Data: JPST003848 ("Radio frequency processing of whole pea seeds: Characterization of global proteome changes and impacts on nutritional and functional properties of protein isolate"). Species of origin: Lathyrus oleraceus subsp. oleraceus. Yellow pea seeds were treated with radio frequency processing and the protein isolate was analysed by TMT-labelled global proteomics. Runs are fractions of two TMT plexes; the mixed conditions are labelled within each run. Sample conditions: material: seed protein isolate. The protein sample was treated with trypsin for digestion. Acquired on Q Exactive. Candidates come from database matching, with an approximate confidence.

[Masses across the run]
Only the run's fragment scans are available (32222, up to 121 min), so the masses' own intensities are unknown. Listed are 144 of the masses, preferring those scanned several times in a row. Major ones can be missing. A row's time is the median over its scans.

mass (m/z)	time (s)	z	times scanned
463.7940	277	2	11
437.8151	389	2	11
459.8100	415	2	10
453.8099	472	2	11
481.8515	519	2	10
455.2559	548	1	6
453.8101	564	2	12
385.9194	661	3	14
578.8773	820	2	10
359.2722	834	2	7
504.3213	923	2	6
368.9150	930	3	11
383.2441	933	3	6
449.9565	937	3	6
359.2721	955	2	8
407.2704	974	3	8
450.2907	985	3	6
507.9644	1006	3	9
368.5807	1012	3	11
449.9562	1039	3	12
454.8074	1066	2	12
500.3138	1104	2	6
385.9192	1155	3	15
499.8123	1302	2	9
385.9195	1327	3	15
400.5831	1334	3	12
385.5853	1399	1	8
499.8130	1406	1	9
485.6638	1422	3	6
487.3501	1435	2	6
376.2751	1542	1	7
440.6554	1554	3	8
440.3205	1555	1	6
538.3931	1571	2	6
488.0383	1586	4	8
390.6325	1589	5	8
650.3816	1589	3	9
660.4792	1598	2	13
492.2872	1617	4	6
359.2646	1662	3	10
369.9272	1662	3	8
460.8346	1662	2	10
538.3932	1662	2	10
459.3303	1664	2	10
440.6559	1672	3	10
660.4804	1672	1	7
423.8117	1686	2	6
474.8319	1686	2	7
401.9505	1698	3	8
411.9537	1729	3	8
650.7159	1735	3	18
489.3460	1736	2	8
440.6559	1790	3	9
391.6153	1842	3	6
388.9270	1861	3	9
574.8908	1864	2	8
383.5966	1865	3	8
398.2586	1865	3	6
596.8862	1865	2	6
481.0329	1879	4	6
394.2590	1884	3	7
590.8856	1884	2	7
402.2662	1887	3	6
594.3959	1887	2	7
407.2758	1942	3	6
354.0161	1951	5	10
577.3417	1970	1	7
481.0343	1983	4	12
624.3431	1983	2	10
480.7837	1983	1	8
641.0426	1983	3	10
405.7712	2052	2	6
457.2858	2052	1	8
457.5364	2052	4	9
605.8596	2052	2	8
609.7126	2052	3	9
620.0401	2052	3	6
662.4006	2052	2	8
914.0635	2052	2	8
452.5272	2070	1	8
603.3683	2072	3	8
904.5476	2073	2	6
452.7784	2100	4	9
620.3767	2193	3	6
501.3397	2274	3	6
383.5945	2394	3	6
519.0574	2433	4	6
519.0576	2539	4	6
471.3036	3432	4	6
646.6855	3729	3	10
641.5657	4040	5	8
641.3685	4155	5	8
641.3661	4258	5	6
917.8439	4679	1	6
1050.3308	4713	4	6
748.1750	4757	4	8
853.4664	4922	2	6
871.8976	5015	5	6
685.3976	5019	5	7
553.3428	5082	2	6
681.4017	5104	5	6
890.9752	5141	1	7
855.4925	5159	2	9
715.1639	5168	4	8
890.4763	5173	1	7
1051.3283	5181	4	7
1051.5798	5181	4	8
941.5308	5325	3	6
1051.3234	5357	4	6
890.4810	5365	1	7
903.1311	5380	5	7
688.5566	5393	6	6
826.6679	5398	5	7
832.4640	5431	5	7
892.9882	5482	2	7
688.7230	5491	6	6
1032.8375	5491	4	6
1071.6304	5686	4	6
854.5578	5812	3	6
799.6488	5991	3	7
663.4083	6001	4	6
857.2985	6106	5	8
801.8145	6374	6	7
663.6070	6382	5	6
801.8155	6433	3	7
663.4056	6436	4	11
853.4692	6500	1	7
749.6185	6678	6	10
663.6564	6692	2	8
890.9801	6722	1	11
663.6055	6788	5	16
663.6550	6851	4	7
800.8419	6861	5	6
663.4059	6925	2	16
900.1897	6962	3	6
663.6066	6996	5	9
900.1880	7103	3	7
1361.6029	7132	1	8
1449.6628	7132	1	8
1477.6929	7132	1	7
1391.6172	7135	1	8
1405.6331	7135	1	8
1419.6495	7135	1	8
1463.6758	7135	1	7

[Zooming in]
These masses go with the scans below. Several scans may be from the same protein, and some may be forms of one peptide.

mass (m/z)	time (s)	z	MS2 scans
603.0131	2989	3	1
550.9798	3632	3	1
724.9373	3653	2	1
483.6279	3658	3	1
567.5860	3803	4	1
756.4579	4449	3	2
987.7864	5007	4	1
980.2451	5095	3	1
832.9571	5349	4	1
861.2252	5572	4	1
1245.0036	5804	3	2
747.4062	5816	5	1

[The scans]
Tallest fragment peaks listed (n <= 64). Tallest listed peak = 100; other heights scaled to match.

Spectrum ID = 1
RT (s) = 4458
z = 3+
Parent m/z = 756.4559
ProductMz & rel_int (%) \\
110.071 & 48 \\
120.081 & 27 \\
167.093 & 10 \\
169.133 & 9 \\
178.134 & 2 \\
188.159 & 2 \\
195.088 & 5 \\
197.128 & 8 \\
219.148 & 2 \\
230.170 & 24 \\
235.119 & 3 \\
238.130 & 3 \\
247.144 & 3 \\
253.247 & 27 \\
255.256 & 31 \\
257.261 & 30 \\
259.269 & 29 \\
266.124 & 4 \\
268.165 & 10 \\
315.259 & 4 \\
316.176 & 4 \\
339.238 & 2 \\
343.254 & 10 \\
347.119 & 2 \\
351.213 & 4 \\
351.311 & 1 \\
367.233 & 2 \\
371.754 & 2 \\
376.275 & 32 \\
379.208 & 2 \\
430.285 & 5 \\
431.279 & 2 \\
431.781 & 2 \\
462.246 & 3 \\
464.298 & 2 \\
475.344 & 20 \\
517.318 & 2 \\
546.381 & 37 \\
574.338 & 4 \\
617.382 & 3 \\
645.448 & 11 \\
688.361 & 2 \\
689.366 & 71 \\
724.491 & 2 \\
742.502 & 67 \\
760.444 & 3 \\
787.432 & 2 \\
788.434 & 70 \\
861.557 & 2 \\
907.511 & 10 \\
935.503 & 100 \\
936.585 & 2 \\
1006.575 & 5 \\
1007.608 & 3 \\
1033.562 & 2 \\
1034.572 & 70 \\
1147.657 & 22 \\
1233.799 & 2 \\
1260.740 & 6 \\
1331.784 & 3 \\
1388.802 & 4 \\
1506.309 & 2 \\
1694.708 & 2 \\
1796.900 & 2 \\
Proposed sequence: [TMT6plex]-LSSGDVFVILAGHPVAVK[TMT6plex] (confidence 99%)
Source protein: a variant or close relative of Vicilin (P13918)
Interpreted peaks:
376.275	y1 +K[TMT6plex]
475.344	y2 +V
546.381	y3 +A
645.448	y4 +V
742.502	y5 +P
371.754	y5^2
936.585	y7 +GH
343.254	b1 +[TMT6plex]-L
430.285	b2 +S
517.318	b3 +S
574.338	b4 +G
689.366	b5 +D
788.434	b6 +V
935.503	b7 +F
1034.572	b8 +V
1147.657	b9 +I
1260.740	b10 +L
1331.784	b11 +A
1388.802	b12 +G
315.259	a1
760.444	a6
907.511	a7
1006.575	a8
167.093	internal GH-28
169.133	internal PV-28
195.088	internal GH
197.128	internal PV
219.148	internal VF-28
235.119	internal HP
247.144	internal VF
266.124	internal AGH
268.165	internal PVA
347.119	internal SSGD
367.233	internal PVAV
379.208	internal LAGH
110.071	imm(H)
120.081	imm(F)
230.170	whole tag

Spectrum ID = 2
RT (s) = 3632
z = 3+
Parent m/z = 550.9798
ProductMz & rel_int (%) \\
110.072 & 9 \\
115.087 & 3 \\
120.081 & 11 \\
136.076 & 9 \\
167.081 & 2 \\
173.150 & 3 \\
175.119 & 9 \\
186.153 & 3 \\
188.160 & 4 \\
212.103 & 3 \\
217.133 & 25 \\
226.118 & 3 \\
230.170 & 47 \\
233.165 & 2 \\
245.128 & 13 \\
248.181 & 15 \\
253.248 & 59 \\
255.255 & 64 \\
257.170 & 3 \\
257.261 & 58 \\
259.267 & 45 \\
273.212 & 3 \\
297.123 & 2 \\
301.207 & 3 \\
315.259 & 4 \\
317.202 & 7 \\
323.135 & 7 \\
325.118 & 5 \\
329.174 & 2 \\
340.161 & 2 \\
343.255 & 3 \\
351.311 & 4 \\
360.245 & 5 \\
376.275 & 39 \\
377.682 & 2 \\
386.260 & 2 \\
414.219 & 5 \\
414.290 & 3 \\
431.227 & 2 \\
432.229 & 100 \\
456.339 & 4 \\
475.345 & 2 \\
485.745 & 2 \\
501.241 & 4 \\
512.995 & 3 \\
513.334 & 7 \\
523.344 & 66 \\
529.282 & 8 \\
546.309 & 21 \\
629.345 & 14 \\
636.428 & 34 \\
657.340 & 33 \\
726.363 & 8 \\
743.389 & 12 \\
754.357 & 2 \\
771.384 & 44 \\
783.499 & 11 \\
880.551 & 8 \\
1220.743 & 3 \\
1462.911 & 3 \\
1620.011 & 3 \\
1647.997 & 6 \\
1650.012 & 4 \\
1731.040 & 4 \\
Proposed sequence: [TMT6plex]-SDPQNPFIFK[TMT6plex] (confidence 99%)
Source protein: Vicilin (P13918)
Interpreted peaks:
376.275	y1 +K[TMT6plex]
523.344	y2 +F
636.428	y3 +I
783.499	y4 +F
880.551	y5 +P
317.202	b1 +[TMT6plex]-S
432.229	b2 +D
529.282	b3 +P
657.340	b4 +Q
771.384	b5 +N
414.219	b2-18
754.357	b5-17
629.345	a4
743.389	a5
212.103	internal NP
217.133	internal PF-28
226.118	internal PQ
245.128	internal PF
340.161	internal PQN
120.081	imm(F)
230.170	whole tag

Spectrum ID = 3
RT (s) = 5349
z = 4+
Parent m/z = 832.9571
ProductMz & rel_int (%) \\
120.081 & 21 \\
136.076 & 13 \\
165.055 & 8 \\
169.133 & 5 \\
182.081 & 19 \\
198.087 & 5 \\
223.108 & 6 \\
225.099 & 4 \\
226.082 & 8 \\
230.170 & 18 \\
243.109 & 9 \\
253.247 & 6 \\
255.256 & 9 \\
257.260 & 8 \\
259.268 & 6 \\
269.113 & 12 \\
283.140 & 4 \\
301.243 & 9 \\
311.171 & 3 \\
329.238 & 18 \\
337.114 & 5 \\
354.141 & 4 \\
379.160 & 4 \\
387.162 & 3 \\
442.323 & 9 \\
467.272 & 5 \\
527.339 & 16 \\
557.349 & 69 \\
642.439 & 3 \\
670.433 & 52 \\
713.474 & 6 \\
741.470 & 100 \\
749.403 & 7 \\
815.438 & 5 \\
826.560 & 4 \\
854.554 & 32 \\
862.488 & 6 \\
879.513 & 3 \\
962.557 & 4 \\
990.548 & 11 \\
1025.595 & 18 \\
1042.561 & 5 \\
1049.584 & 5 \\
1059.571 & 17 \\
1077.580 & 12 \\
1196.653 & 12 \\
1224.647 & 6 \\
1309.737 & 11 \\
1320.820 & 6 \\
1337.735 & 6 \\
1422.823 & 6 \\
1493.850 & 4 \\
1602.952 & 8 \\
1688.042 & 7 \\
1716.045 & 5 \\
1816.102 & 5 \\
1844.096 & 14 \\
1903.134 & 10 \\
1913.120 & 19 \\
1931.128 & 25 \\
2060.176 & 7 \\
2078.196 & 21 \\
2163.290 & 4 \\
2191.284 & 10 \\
Proposed sequence: [TMT6plex]-VLDLAIPVNRPGQLQSFLLSGNQNQQSY (confidence 99%)
Source protein: a variant or close relative of Vicilin (P13918)
Interpreted peaks:
182.081	y1 +Y
269.113	y2 +S
329.238	b1 +[TMT6plex]-V
442.323	b2 +L
557.349	b3 +D
670.433	b4 +L
741.470	b5 +A
854.554	b6 +I
1320.820	b10
1602.952	b13 +PGQ
1716.045	b14 +L
1844.096	b15 +Q
1931.128	b16 +S
2078.196	b17 +F
2191.284	b18 +L
379.160	y3-18
1913.120	b16-18
2060.176	b17-18
301.243	a1
642.439	a4
713.474	a5
826.560	a6
1688.042	a14
1816.102	a15
1903.134	a16
2163.290	a18
243.109	internal NQ
283.140	internal PGQ
311.171	internal PVN
387.162	internal SGNQ
467.272	internal PVNR
120.081	imm(F)
136.076	imm(Y)
230.170	whole tag

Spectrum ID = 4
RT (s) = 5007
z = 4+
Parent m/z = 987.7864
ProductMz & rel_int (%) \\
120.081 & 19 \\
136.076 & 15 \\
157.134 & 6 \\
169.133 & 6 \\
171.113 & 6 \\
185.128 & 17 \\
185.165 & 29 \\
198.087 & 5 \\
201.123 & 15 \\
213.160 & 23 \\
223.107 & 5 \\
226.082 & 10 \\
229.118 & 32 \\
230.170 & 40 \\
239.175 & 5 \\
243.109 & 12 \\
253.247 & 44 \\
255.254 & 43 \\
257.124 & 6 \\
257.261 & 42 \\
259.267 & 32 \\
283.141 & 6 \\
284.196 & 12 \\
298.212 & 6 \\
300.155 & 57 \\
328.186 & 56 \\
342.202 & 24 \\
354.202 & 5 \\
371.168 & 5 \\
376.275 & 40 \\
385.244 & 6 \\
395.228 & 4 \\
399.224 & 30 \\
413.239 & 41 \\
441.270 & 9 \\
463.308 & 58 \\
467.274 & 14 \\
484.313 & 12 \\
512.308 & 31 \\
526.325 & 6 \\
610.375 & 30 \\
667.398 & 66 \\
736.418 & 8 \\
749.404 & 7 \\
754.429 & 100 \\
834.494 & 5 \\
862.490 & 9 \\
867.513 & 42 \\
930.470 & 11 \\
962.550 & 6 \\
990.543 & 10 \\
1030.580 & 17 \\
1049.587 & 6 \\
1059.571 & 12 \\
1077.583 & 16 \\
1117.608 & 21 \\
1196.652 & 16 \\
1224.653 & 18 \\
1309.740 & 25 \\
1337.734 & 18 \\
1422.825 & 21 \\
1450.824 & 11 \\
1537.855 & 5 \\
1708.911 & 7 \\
Proposed sequence: VLDLAIPVNRPGQLQSFLLSGNQNQQSYLSGFSK[TMT6plex] (confidence 90%)
Source protein: a variant or close relative of Vicilin (P13918)
Interpreted peaks:
376.275	y1 +K[TMT6plex]
463.308	y2 +S
610.375	y3 +F
667.398	y4 +G
754.429	y5 +S
867.513	y6 +L
1030.580	y7 +Y
1117.608	y8 +S
213.160	b2 +VL
328.186	b3 +D
441.270	b4 +L
512.308	b5 +A
736.418	y5-18
185.165	a2
484.313	a5
157.134	internal LA-28
185.128	internal LA
201.123	internal LS
229.118	internal LD
243.109	internal NQ
257.124	internal QQ
283.141	internal PGQ
298.212	internal LAI
300.155	internal DLA
342.202	internal LDL
371.168	internal QNQ
413.239	internal LDLA
467.274	internal PVNR
120.081	imm(F)
136.076	imm(Y)
230.170	whole tag

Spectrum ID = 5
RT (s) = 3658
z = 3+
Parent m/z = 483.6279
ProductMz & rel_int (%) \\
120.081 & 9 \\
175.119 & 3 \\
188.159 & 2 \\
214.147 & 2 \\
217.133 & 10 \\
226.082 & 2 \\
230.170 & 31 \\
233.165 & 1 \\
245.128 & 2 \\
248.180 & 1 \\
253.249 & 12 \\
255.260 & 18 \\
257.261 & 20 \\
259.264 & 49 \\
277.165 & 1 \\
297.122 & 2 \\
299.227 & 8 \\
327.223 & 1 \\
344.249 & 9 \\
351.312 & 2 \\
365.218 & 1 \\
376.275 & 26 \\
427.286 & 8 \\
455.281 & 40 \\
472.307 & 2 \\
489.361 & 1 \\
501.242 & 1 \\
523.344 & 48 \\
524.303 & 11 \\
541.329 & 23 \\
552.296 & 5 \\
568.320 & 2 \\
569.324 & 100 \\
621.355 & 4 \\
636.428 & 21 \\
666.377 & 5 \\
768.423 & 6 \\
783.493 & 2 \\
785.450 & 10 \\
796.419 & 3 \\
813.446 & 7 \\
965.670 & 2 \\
Against scan 2, this peptide measures about 202.06 Da lighter. Recurring here: scan 2's y1, y2, y3 and y4. Moved by the same mass: scan 2's b3 to 327.223 (b1 here), b4 to 455.281 (b2 here), b5 to 569.324 (b3 here).
Proposed sequence: [TMT6plex]-PQNPFIFK[TMT6plex] (confidence 99%)
Source protein: Vicilin (P13918)
Interpreted peaks:
376.275	y1 +K[TMT6plex]
523.344	y2 +F
636.428	y3 +I
783.493	y4 +F
327.223	b1 +[TMT6plex]-P
455.281	b2 +Q
569.324	b3 +N
666.377	b4 +P
813.446	b5 +F
552.296	b3-17
796.419	b5-17
299.227	a1
427.286	a2
541.329	a3
785.450	a5
217.133	internal PF-28
245.128	internal PF
120.081	imm(F)
230.170	whole tag

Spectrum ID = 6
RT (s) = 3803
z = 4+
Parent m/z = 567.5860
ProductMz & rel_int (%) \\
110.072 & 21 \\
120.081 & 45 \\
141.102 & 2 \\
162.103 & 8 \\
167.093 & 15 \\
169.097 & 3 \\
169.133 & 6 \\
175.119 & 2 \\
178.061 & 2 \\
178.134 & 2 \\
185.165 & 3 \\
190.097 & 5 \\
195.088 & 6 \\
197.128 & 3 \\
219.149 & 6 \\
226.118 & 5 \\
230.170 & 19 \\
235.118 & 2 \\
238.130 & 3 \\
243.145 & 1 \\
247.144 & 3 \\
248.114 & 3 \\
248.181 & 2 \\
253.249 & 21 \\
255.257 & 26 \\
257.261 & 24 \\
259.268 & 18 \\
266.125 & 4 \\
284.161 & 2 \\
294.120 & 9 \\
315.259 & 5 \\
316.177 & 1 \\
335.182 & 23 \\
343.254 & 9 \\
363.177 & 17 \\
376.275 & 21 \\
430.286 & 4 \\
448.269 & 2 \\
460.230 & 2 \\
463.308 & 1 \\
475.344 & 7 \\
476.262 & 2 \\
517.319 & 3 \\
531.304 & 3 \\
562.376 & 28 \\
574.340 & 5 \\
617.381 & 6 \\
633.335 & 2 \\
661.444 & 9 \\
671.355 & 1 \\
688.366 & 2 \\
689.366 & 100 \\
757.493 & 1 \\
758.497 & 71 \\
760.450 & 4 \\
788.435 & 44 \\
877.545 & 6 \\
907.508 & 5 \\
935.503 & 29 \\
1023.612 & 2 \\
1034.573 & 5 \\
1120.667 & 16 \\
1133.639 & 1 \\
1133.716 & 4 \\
Proposed sequence: [TMT6plex]-LSSGDVFVIPAGHPVSVK[TMT6plex] (confidence 99%)
Source protein: a variant or close relative of Vicilin (P13918)
Interpreted peaks:
376.275	y1 +K[TMT6plex]
475.344	y2 +V
562.376	y3 +S
661.444	y4 +V
758.497	y5 +P
1023.612	y8 +AGH
1120.667	y9 +P
617.381	y10^2 +I
343.254	b1 +[TMT6plex]-L
430.286	b2 +S
517.319	b3 +S
574.340	b4 +G
689.366	b5 +D
788.435	b6 +V
935.503	b7 +F
1034.573	b8 +V
877.545	y6-18
671.355	b5-18
315.259	a1
907.508	a7
141.102	internal PA-28
167.093	internal GH-28
169.097	internal PA
169.133	internal PV-28
195.088	internal GH
197.128	internal PV
219.149	internal VF-28
226.118	internal PAG
235.118	internal HP
247.144	internal VF
266.125	internal AGH
284.161	internal PVS
363.177	internal PAGH
460.230	internal PAGHP
110.072	imm(H)
120.081	imm(F)
230.170	whole tag

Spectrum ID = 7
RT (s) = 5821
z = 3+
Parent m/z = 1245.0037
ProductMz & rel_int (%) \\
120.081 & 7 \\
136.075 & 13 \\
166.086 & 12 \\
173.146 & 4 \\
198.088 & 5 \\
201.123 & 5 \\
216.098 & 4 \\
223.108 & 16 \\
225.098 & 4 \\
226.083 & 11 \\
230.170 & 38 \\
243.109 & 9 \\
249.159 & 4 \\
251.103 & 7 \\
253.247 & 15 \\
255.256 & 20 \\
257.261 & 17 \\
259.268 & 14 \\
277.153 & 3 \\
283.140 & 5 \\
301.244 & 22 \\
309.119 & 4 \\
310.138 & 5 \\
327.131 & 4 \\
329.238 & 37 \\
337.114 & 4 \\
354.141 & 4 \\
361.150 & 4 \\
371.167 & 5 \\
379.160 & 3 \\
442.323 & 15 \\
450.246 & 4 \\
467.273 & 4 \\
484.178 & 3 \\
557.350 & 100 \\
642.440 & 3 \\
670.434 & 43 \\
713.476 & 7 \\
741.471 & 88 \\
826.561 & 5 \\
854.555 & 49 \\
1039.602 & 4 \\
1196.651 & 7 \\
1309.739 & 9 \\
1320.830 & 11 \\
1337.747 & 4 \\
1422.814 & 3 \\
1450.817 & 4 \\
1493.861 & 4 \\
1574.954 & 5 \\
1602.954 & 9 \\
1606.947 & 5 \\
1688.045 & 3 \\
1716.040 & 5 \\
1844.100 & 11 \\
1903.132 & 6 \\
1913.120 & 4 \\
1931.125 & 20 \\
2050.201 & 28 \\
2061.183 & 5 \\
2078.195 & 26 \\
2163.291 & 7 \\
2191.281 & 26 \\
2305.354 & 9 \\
Relative to scan 3, this peptide measures about 404.19 Da heavier. The peaks in common include that scan's b6, b10, b13, b14, b15, b16, b17 and b18.
Proposed sequence: [TMT6plex]-VLDLAIPVNRPGQLQSFLLSGNQNQQSYLSGF (confidence 99%)
Source protein: a variant or close relative of Vicilin (P13918)
Interpreted peaks:
166.086	y1 +F
223.108	y2 +G
310.138	y3 +S
329.238	b1 +[TMT6plex]-V
442.323	b2 +L
557.350	b3 +D
670.434	b4 +L
741.471	b5 +A
854.555	b6 +I
1320.830	b10
1602.954	b13 +PGQ
1716.040	b14 +L
1844.100	b15 +Q
1931.125	b16 +S
2078.195	b17 +F
1039.602	b17^2
2191.281	b18 +L
1913.120	b16-18
2061.183	b17-17
301.244	a1
642.440	a4
713.476	a5
826.561	a6
1574.954	a13
1688.045	a14
1903.132	a16
2050.201	a17
2163.291	a18
198.088	internal QS-18
201.123	internal LS
216.098	internal QS
243.109	internal NQ
249.159	internal YL-28
251.103	internal SY
277.153	internal YL
283.140	internal PGQ
361.150	internal QSY-18
371.167	internal QNQ
379.160	internal QSY
467.273	internal PVNR
120.081	imm(F)
136.075	imm(Y)
230.170	whole tag

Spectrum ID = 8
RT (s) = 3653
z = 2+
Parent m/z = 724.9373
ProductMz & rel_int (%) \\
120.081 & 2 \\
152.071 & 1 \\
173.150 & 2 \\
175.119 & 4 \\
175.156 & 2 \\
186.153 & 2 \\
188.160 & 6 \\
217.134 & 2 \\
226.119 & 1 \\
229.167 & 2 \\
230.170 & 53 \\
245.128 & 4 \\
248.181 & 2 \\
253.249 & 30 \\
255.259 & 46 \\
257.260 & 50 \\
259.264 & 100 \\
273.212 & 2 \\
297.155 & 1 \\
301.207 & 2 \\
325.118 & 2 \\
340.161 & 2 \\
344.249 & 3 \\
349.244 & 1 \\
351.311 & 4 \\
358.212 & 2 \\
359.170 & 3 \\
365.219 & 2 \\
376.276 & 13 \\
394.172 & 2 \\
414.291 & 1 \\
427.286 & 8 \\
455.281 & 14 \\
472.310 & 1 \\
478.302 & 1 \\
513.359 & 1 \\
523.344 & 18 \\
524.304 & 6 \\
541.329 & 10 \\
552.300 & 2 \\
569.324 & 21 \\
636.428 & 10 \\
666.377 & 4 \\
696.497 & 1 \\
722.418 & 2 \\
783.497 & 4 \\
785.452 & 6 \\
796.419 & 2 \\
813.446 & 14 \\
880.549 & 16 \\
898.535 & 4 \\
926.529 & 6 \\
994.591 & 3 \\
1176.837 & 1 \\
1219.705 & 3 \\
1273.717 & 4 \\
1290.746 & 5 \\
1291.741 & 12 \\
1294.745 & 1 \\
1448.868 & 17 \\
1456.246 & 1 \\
The same neutral mass as scan 5, in a different charge state and at about the same time. The peaks in common include scan 5's b2, b3, b4, b5, y1, y2, y3 and y4.
Proposed sequence: [TMT6plex]-PQNPFIFK[TMT6plex] (confidence 99%)
Source protein: Vicilin (P13918)
Interpreted peaks:
376.276	y1 +K[TMT6plex]
523.344	y2 +F
636.428	y3 +I
783.497	y4 +F
880.549	y5 +P
994.591	y6 +N
455.281	b2 +[TMT6plex]-PQ
569.324	b3 +N
666.377	b4 +P
813.446	b5 +F
926.529	b6 +I
552.300	b3-17
796.419	b5-17
427.286	a2
541.329	a3
785.452	a5
898.535	a6
1448.868	precursor
340.161	internal QNP
358.212	internal PFI
359.170	internal NPF
120.081	imm(F)
230.170	whole tag

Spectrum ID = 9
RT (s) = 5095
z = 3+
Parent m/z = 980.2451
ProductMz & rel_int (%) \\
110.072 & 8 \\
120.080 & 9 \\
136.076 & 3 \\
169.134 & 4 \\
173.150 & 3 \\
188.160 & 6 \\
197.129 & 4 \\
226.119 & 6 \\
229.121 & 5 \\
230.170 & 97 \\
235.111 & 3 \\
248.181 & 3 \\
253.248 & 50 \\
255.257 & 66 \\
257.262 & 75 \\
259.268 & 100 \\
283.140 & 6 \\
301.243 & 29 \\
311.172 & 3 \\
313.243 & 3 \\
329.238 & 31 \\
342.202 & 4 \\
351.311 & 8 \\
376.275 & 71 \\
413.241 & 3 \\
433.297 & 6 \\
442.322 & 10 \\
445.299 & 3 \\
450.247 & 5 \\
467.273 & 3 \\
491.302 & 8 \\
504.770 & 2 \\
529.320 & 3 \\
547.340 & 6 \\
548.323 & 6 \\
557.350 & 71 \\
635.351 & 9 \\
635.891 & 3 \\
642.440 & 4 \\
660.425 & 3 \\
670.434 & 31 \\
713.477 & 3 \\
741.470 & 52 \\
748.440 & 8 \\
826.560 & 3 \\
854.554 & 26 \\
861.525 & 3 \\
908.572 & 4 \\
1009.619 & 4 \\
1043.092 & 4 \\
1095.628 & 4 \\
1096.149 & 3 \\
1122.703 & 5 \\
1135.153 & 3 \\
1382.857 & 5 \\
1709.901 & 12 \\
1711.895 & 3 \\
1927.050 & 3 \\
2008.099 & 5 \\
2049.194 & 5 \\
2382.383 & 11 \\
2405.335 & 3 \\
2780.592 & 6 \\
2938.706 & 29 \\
Proposed sequence: [TMT6plex]-VLDLAIPVNRPGQLQSFLLSGN[Deamidated]K[TMT6plex] (confidence 99%)
Source protein: a variant or close relative of Vicilin (P13918)
Interpreted peaks:
376.275	y1 +K[TMT6plex]
491.302	y2 +N[Deamidated]
548.323	y3 +G
635.351	y4 +S
748.440	y5 +L
861.525	y6 +L
1095.628	y8 +SF
1043.092	y17^2
1135.153	y19^2 +AI
2382.383	y20 +L
329.238	b1 +[TMT6plex]-V
442.322	b2 +L
557.350	b3 +D
670.434	b4 +L
741.470	b5 +A
854.554	b6 +I
1096.149	b18^2
301.243	a1
642.440	a4
713.477	a5
826.560	a6
2938.706	precursor
283.140	internal PGQ
311.172	internal PVN
342.202	internal LDL
413.241	internal LDLA
467.273	internal PVNR
120.080	imm(F)
230.170	whole tag

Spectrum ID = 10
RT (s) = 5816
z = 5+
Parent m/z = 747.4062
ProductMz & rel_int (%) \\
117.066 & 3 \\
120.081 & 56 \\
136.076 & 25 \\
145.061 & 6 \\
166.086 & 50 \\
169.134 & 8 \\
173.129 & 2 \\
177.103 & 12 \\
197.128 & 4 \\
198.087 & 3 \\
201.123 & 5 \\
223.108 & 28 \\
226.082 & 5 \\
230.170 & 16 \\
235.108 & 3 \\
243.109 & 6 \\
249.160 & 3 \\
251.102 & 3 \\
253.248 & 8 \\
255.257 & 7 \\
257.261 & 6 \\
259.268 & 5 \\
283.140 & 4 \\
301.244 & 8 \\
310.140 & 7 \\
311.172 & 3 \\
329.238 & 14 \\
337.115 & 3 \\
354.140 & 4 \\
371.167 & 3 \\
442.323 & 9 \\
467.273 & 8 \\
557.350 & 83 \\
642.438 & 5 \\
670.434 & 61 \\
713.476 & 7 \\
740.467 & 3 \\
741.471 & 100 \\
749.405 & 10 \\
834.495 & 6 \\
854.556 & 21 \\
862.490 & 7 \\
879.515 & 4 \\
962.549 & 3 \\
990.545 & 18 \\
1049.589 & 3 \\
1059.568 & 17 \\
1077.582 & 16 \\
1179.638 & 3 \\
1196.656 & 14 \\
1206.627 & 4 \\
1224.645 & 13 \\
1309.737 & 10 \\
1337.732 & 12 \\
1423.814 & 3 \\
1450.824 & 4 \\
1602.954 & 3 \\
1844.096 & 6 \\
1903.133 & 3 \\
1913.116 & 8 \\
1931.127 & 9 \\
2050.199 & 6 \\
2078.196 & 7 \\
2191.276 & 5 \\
Same neutral mass as scan 7, at another charge and at about the same time. Shared peaks include scan 7's b13, b15, b16, b17, b18, y1, y2 and y3.
Proposed sequence: [TMT6plex]-VLDLAIPVNRPGQLQSFLLSGNQNQQSYLSGF (confidence 90%)
Source protein: a variant or close relative of Vicilin (P13918)
Interpreted peaks:
166.086	y1 +F
223.108	y2 +G
310.140	y3 +S
329.238	b1 +[TMT6plex]-V
442.323	b2 +L
557.350	b3 +D
670.434	b4 +L
741.471	b5 +A
854.556	b6 +I
1602.954	b13
1844.096	b15 +LQ
1931.127	b16 +S
2078.196	b17 +F
2191.276	b18 +L
1913.116	b16-18
301.244	a1
642.438	a4
713.476	a5
1903.133	a16
2050.199	a17
117.066	internal SG-28
145.061	internal SG
169.134	internal PV-28
173.129	internal LS-28
197.128	internal PV
201.123	internal LS
235.108	internal SF
243.109	internal NQ
251.102	internal SY
283.140	internal PGQ
311.172	internal PVN
371.167	internal QNQ
467.273	internal PVNR
120.081	imm(F)
136.076	imm(Y)
230.170	whole tag

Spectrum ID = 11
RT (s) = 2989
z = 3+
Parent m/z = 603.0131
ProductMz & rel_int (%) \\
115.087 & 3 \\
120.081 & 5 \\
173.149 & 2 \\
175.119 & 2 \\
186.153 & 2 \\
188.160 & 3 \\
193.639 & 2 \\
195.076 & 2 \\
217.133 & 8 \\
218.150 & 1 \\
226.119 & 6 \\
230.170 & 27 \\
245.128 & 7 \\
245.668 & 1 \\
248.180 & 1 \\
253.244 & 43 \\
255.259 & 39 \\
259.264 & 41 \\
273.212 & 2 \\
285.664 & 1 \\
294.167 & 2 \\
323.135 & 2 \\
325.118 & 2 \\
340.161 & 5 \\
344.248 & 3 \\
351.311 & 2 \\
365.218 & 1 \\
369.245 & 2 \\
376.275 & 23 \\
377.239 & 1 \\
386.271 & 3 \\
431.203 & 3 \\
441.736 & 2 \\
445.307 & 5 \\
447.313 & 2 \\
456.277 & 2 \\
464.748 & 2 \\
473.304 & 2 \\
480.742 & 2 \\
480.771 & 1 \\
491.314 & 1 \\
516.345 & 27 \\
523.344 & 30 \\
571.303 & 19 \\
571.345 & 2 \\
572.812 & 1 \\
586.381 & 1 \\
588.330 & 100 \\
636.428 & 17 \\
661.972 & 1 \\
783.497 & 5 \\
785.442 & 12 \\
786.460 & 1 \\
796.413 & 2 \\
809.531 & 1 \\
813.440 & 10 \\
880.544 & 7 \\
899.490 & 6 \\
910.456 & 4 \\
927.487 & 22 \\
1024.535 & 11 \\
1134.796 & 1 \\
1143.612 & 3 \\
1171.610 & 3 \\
Relative to scan 2, the neutral mass is about 156.10 Da heavier. Recurring here: that scan's y1, y2, y3, y4 and y5. Moved by the same mass: that scan's b1 to 473.304 (b2 here), b2 to 588.330 (b3 here), b4 to 813.440 (b5 here), b5 to 927.487 (b6 here).
Proposed sequence: [TMT6plex]-RSDPQNPFIFK[TMT6plex] (confidence 99%)
Source protein: Vicilin (P13918)
Interpreted peaks:
376.275	y1 +K[TMT6plex]
523.344	y2 +F
636.428	y3 +I
783.497	y4 +F
880.544	y5 +P
386.271	b1 +[TMT6plex]-R
193.639	b1^2
473.304	b2 +S
588.330	b3 +D
813.440	b5 +PQ
927.487	b6 +N
1024.535	b7 +P
1171.610	b8 +F
456.277	b2-17
571.303	b3-17
285.664	b3-18^2
796.413	b5-17
910.456	b6-17
445.307	a2
785.442	a5
899.490	a6
1143.612	a8
217.133	internal PF-28
226.119	internal PQ
245.128	internal PF
340.161	internal PQN
120.081	imm(F)
230.170	whole tag

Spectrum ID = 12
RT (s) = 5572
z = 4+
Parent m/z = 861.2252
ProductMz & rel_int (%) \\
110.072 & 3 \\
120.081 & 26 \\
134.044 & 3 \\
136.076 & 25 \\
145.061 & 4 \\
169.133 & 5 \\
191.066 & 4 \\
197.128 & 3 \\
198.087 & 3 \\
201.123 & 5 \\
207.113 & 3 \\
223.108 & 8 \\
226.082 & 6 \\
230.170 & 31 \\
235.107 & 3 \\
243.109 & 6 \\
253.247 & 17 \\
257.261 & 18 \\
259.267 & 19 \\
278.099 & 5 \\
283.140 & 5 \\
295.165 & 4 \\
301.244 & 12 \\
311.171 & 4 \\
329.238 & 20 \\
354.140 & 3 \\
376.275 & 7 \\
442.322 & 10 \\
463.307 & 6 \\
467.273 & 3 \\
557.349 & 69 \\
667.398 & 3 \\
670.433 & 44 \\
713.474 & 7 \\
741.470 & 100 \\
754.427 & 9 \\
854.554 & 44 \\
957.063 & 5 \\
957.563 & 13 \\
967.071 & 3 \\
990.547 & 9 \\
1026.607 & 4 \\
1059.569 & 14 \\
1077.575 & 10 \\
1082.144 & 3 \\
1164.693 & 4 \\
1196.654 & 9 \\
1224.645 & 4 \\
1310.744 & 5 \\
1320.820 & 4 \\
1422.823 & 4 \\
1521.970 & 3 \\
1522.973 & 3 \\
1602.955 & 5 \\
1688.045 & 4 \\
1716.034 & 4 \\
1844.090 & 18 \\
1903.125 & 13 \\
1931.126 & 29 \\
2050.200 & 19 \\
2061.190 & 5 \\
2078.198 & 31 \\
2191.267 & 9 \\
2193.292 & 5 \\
Relative to scan 3, this peptide measures about 113.07 Da heavier. Recurring here: that scan's b6, b10, b13, b14, b15, b16, b17 and b18.
Proposed sequence: [TMT6plex]-VLDLAIPVNRPGQLQSFLLSGNQNQQSYL (confidence 99%)
Source protein: a variant or close relative of Vicilin (P13918)
Interpreted peaks:
295.165	y2 +YL
329.238	b1 +[TMT6plex]-V
442.322	b2 +L
557.349	b3 +D
670.433	b4 +L
741.470	b5 +A
854.554	b6 +I
1320.820	b10
1602.955	b13 +PGQ
1716.034	b14 +L
1844.090	b15 +Q
1931.126	b16 +S
2078.198	b17 +F
2191.267	b18 +L
957.063	b16-18^2
301.244	a1
713.474	a5
1688.045	a14
1903.125	a16
2050.200	a17
145.061	internal SG
169.133	internal PV-28
197.128	internal PV
201.123	internal LS
207.113	internal SF-28
235.107	internal SF
243.109	internal NQ
283.140	internal PGQ
311.171	internal PVN
467.273	internal PVNR
120.081	imm(F)
136.076	imm(Y)
230.170	whole tag

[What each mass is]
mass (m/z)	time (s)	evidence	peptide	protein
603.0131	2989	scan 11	[TMT6plex]-RSDPQNPFIFK[TMT6plex]	Vicilin (P13918)
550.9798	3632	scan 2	[TMT6plex]-SDPQNPFIFK[TMT6plex]	Vicilin (P13918)
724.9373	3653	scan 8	[TMT6plex]-PQNPFIFK[TMT6plex]	Vicilin (P13918)
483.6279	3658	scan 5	[TMT6plex]-PQNPFIFK[TMT6plex]	Vicilin (P13918)
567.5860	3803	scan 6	[TMT6plex]-LSSGDVFVIPAGHPVSVK[TMT6plex]	a variant or close relative of Vicilin (P13918)
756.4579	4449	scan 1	[TMT6plex]-LSSGDVFVILAGHPVAVK[TMT6plex]	a variant or close relative of Vicilin (P13918)
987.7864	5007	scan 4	VLDLAIPVNRPGQLQSFLLSGNQNQQSYLSGFSK[TMT6plex]	a variant or close relative of Vicilin (P13918)
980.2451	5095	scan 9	[TMT6plex]-VLDLAIPVNRPGQLQSFLLSGN[Deamidated]K[TMT6plex]	a variant or close relative of Vicilin (P13918)
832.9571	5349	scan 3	[TMT6plex]-VLDLAIPVNRPGQLQSFLLSGNQNQQSY	a variant or close relative of Vicilin (P13918)
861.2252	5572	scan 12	[TMT6plex]-VLDLAIPVNRPGQLQSFLLSGNQNQQSYL	a variant or close relative of Vicilin (P13918)
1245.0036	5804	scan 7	[TMT6plex]-VLDLAIPVNRPGQLQSFLLSGNQNQQSYLSGF	a variant or close relative of Vicilin (P13918)
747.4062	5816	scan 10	[TMT6plex]-VLDLAIPVNRPGQLQSFLLSGNQNQQSYLSGF	a variant or close relative of Vicilin (P13918)

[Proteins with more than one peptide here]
- Scans 1, 2, 3, 4, 5, 6, 7, 8, 9, 10, 11 and 12: 10 peptides of Vicilin (P13918) or of its close relatives.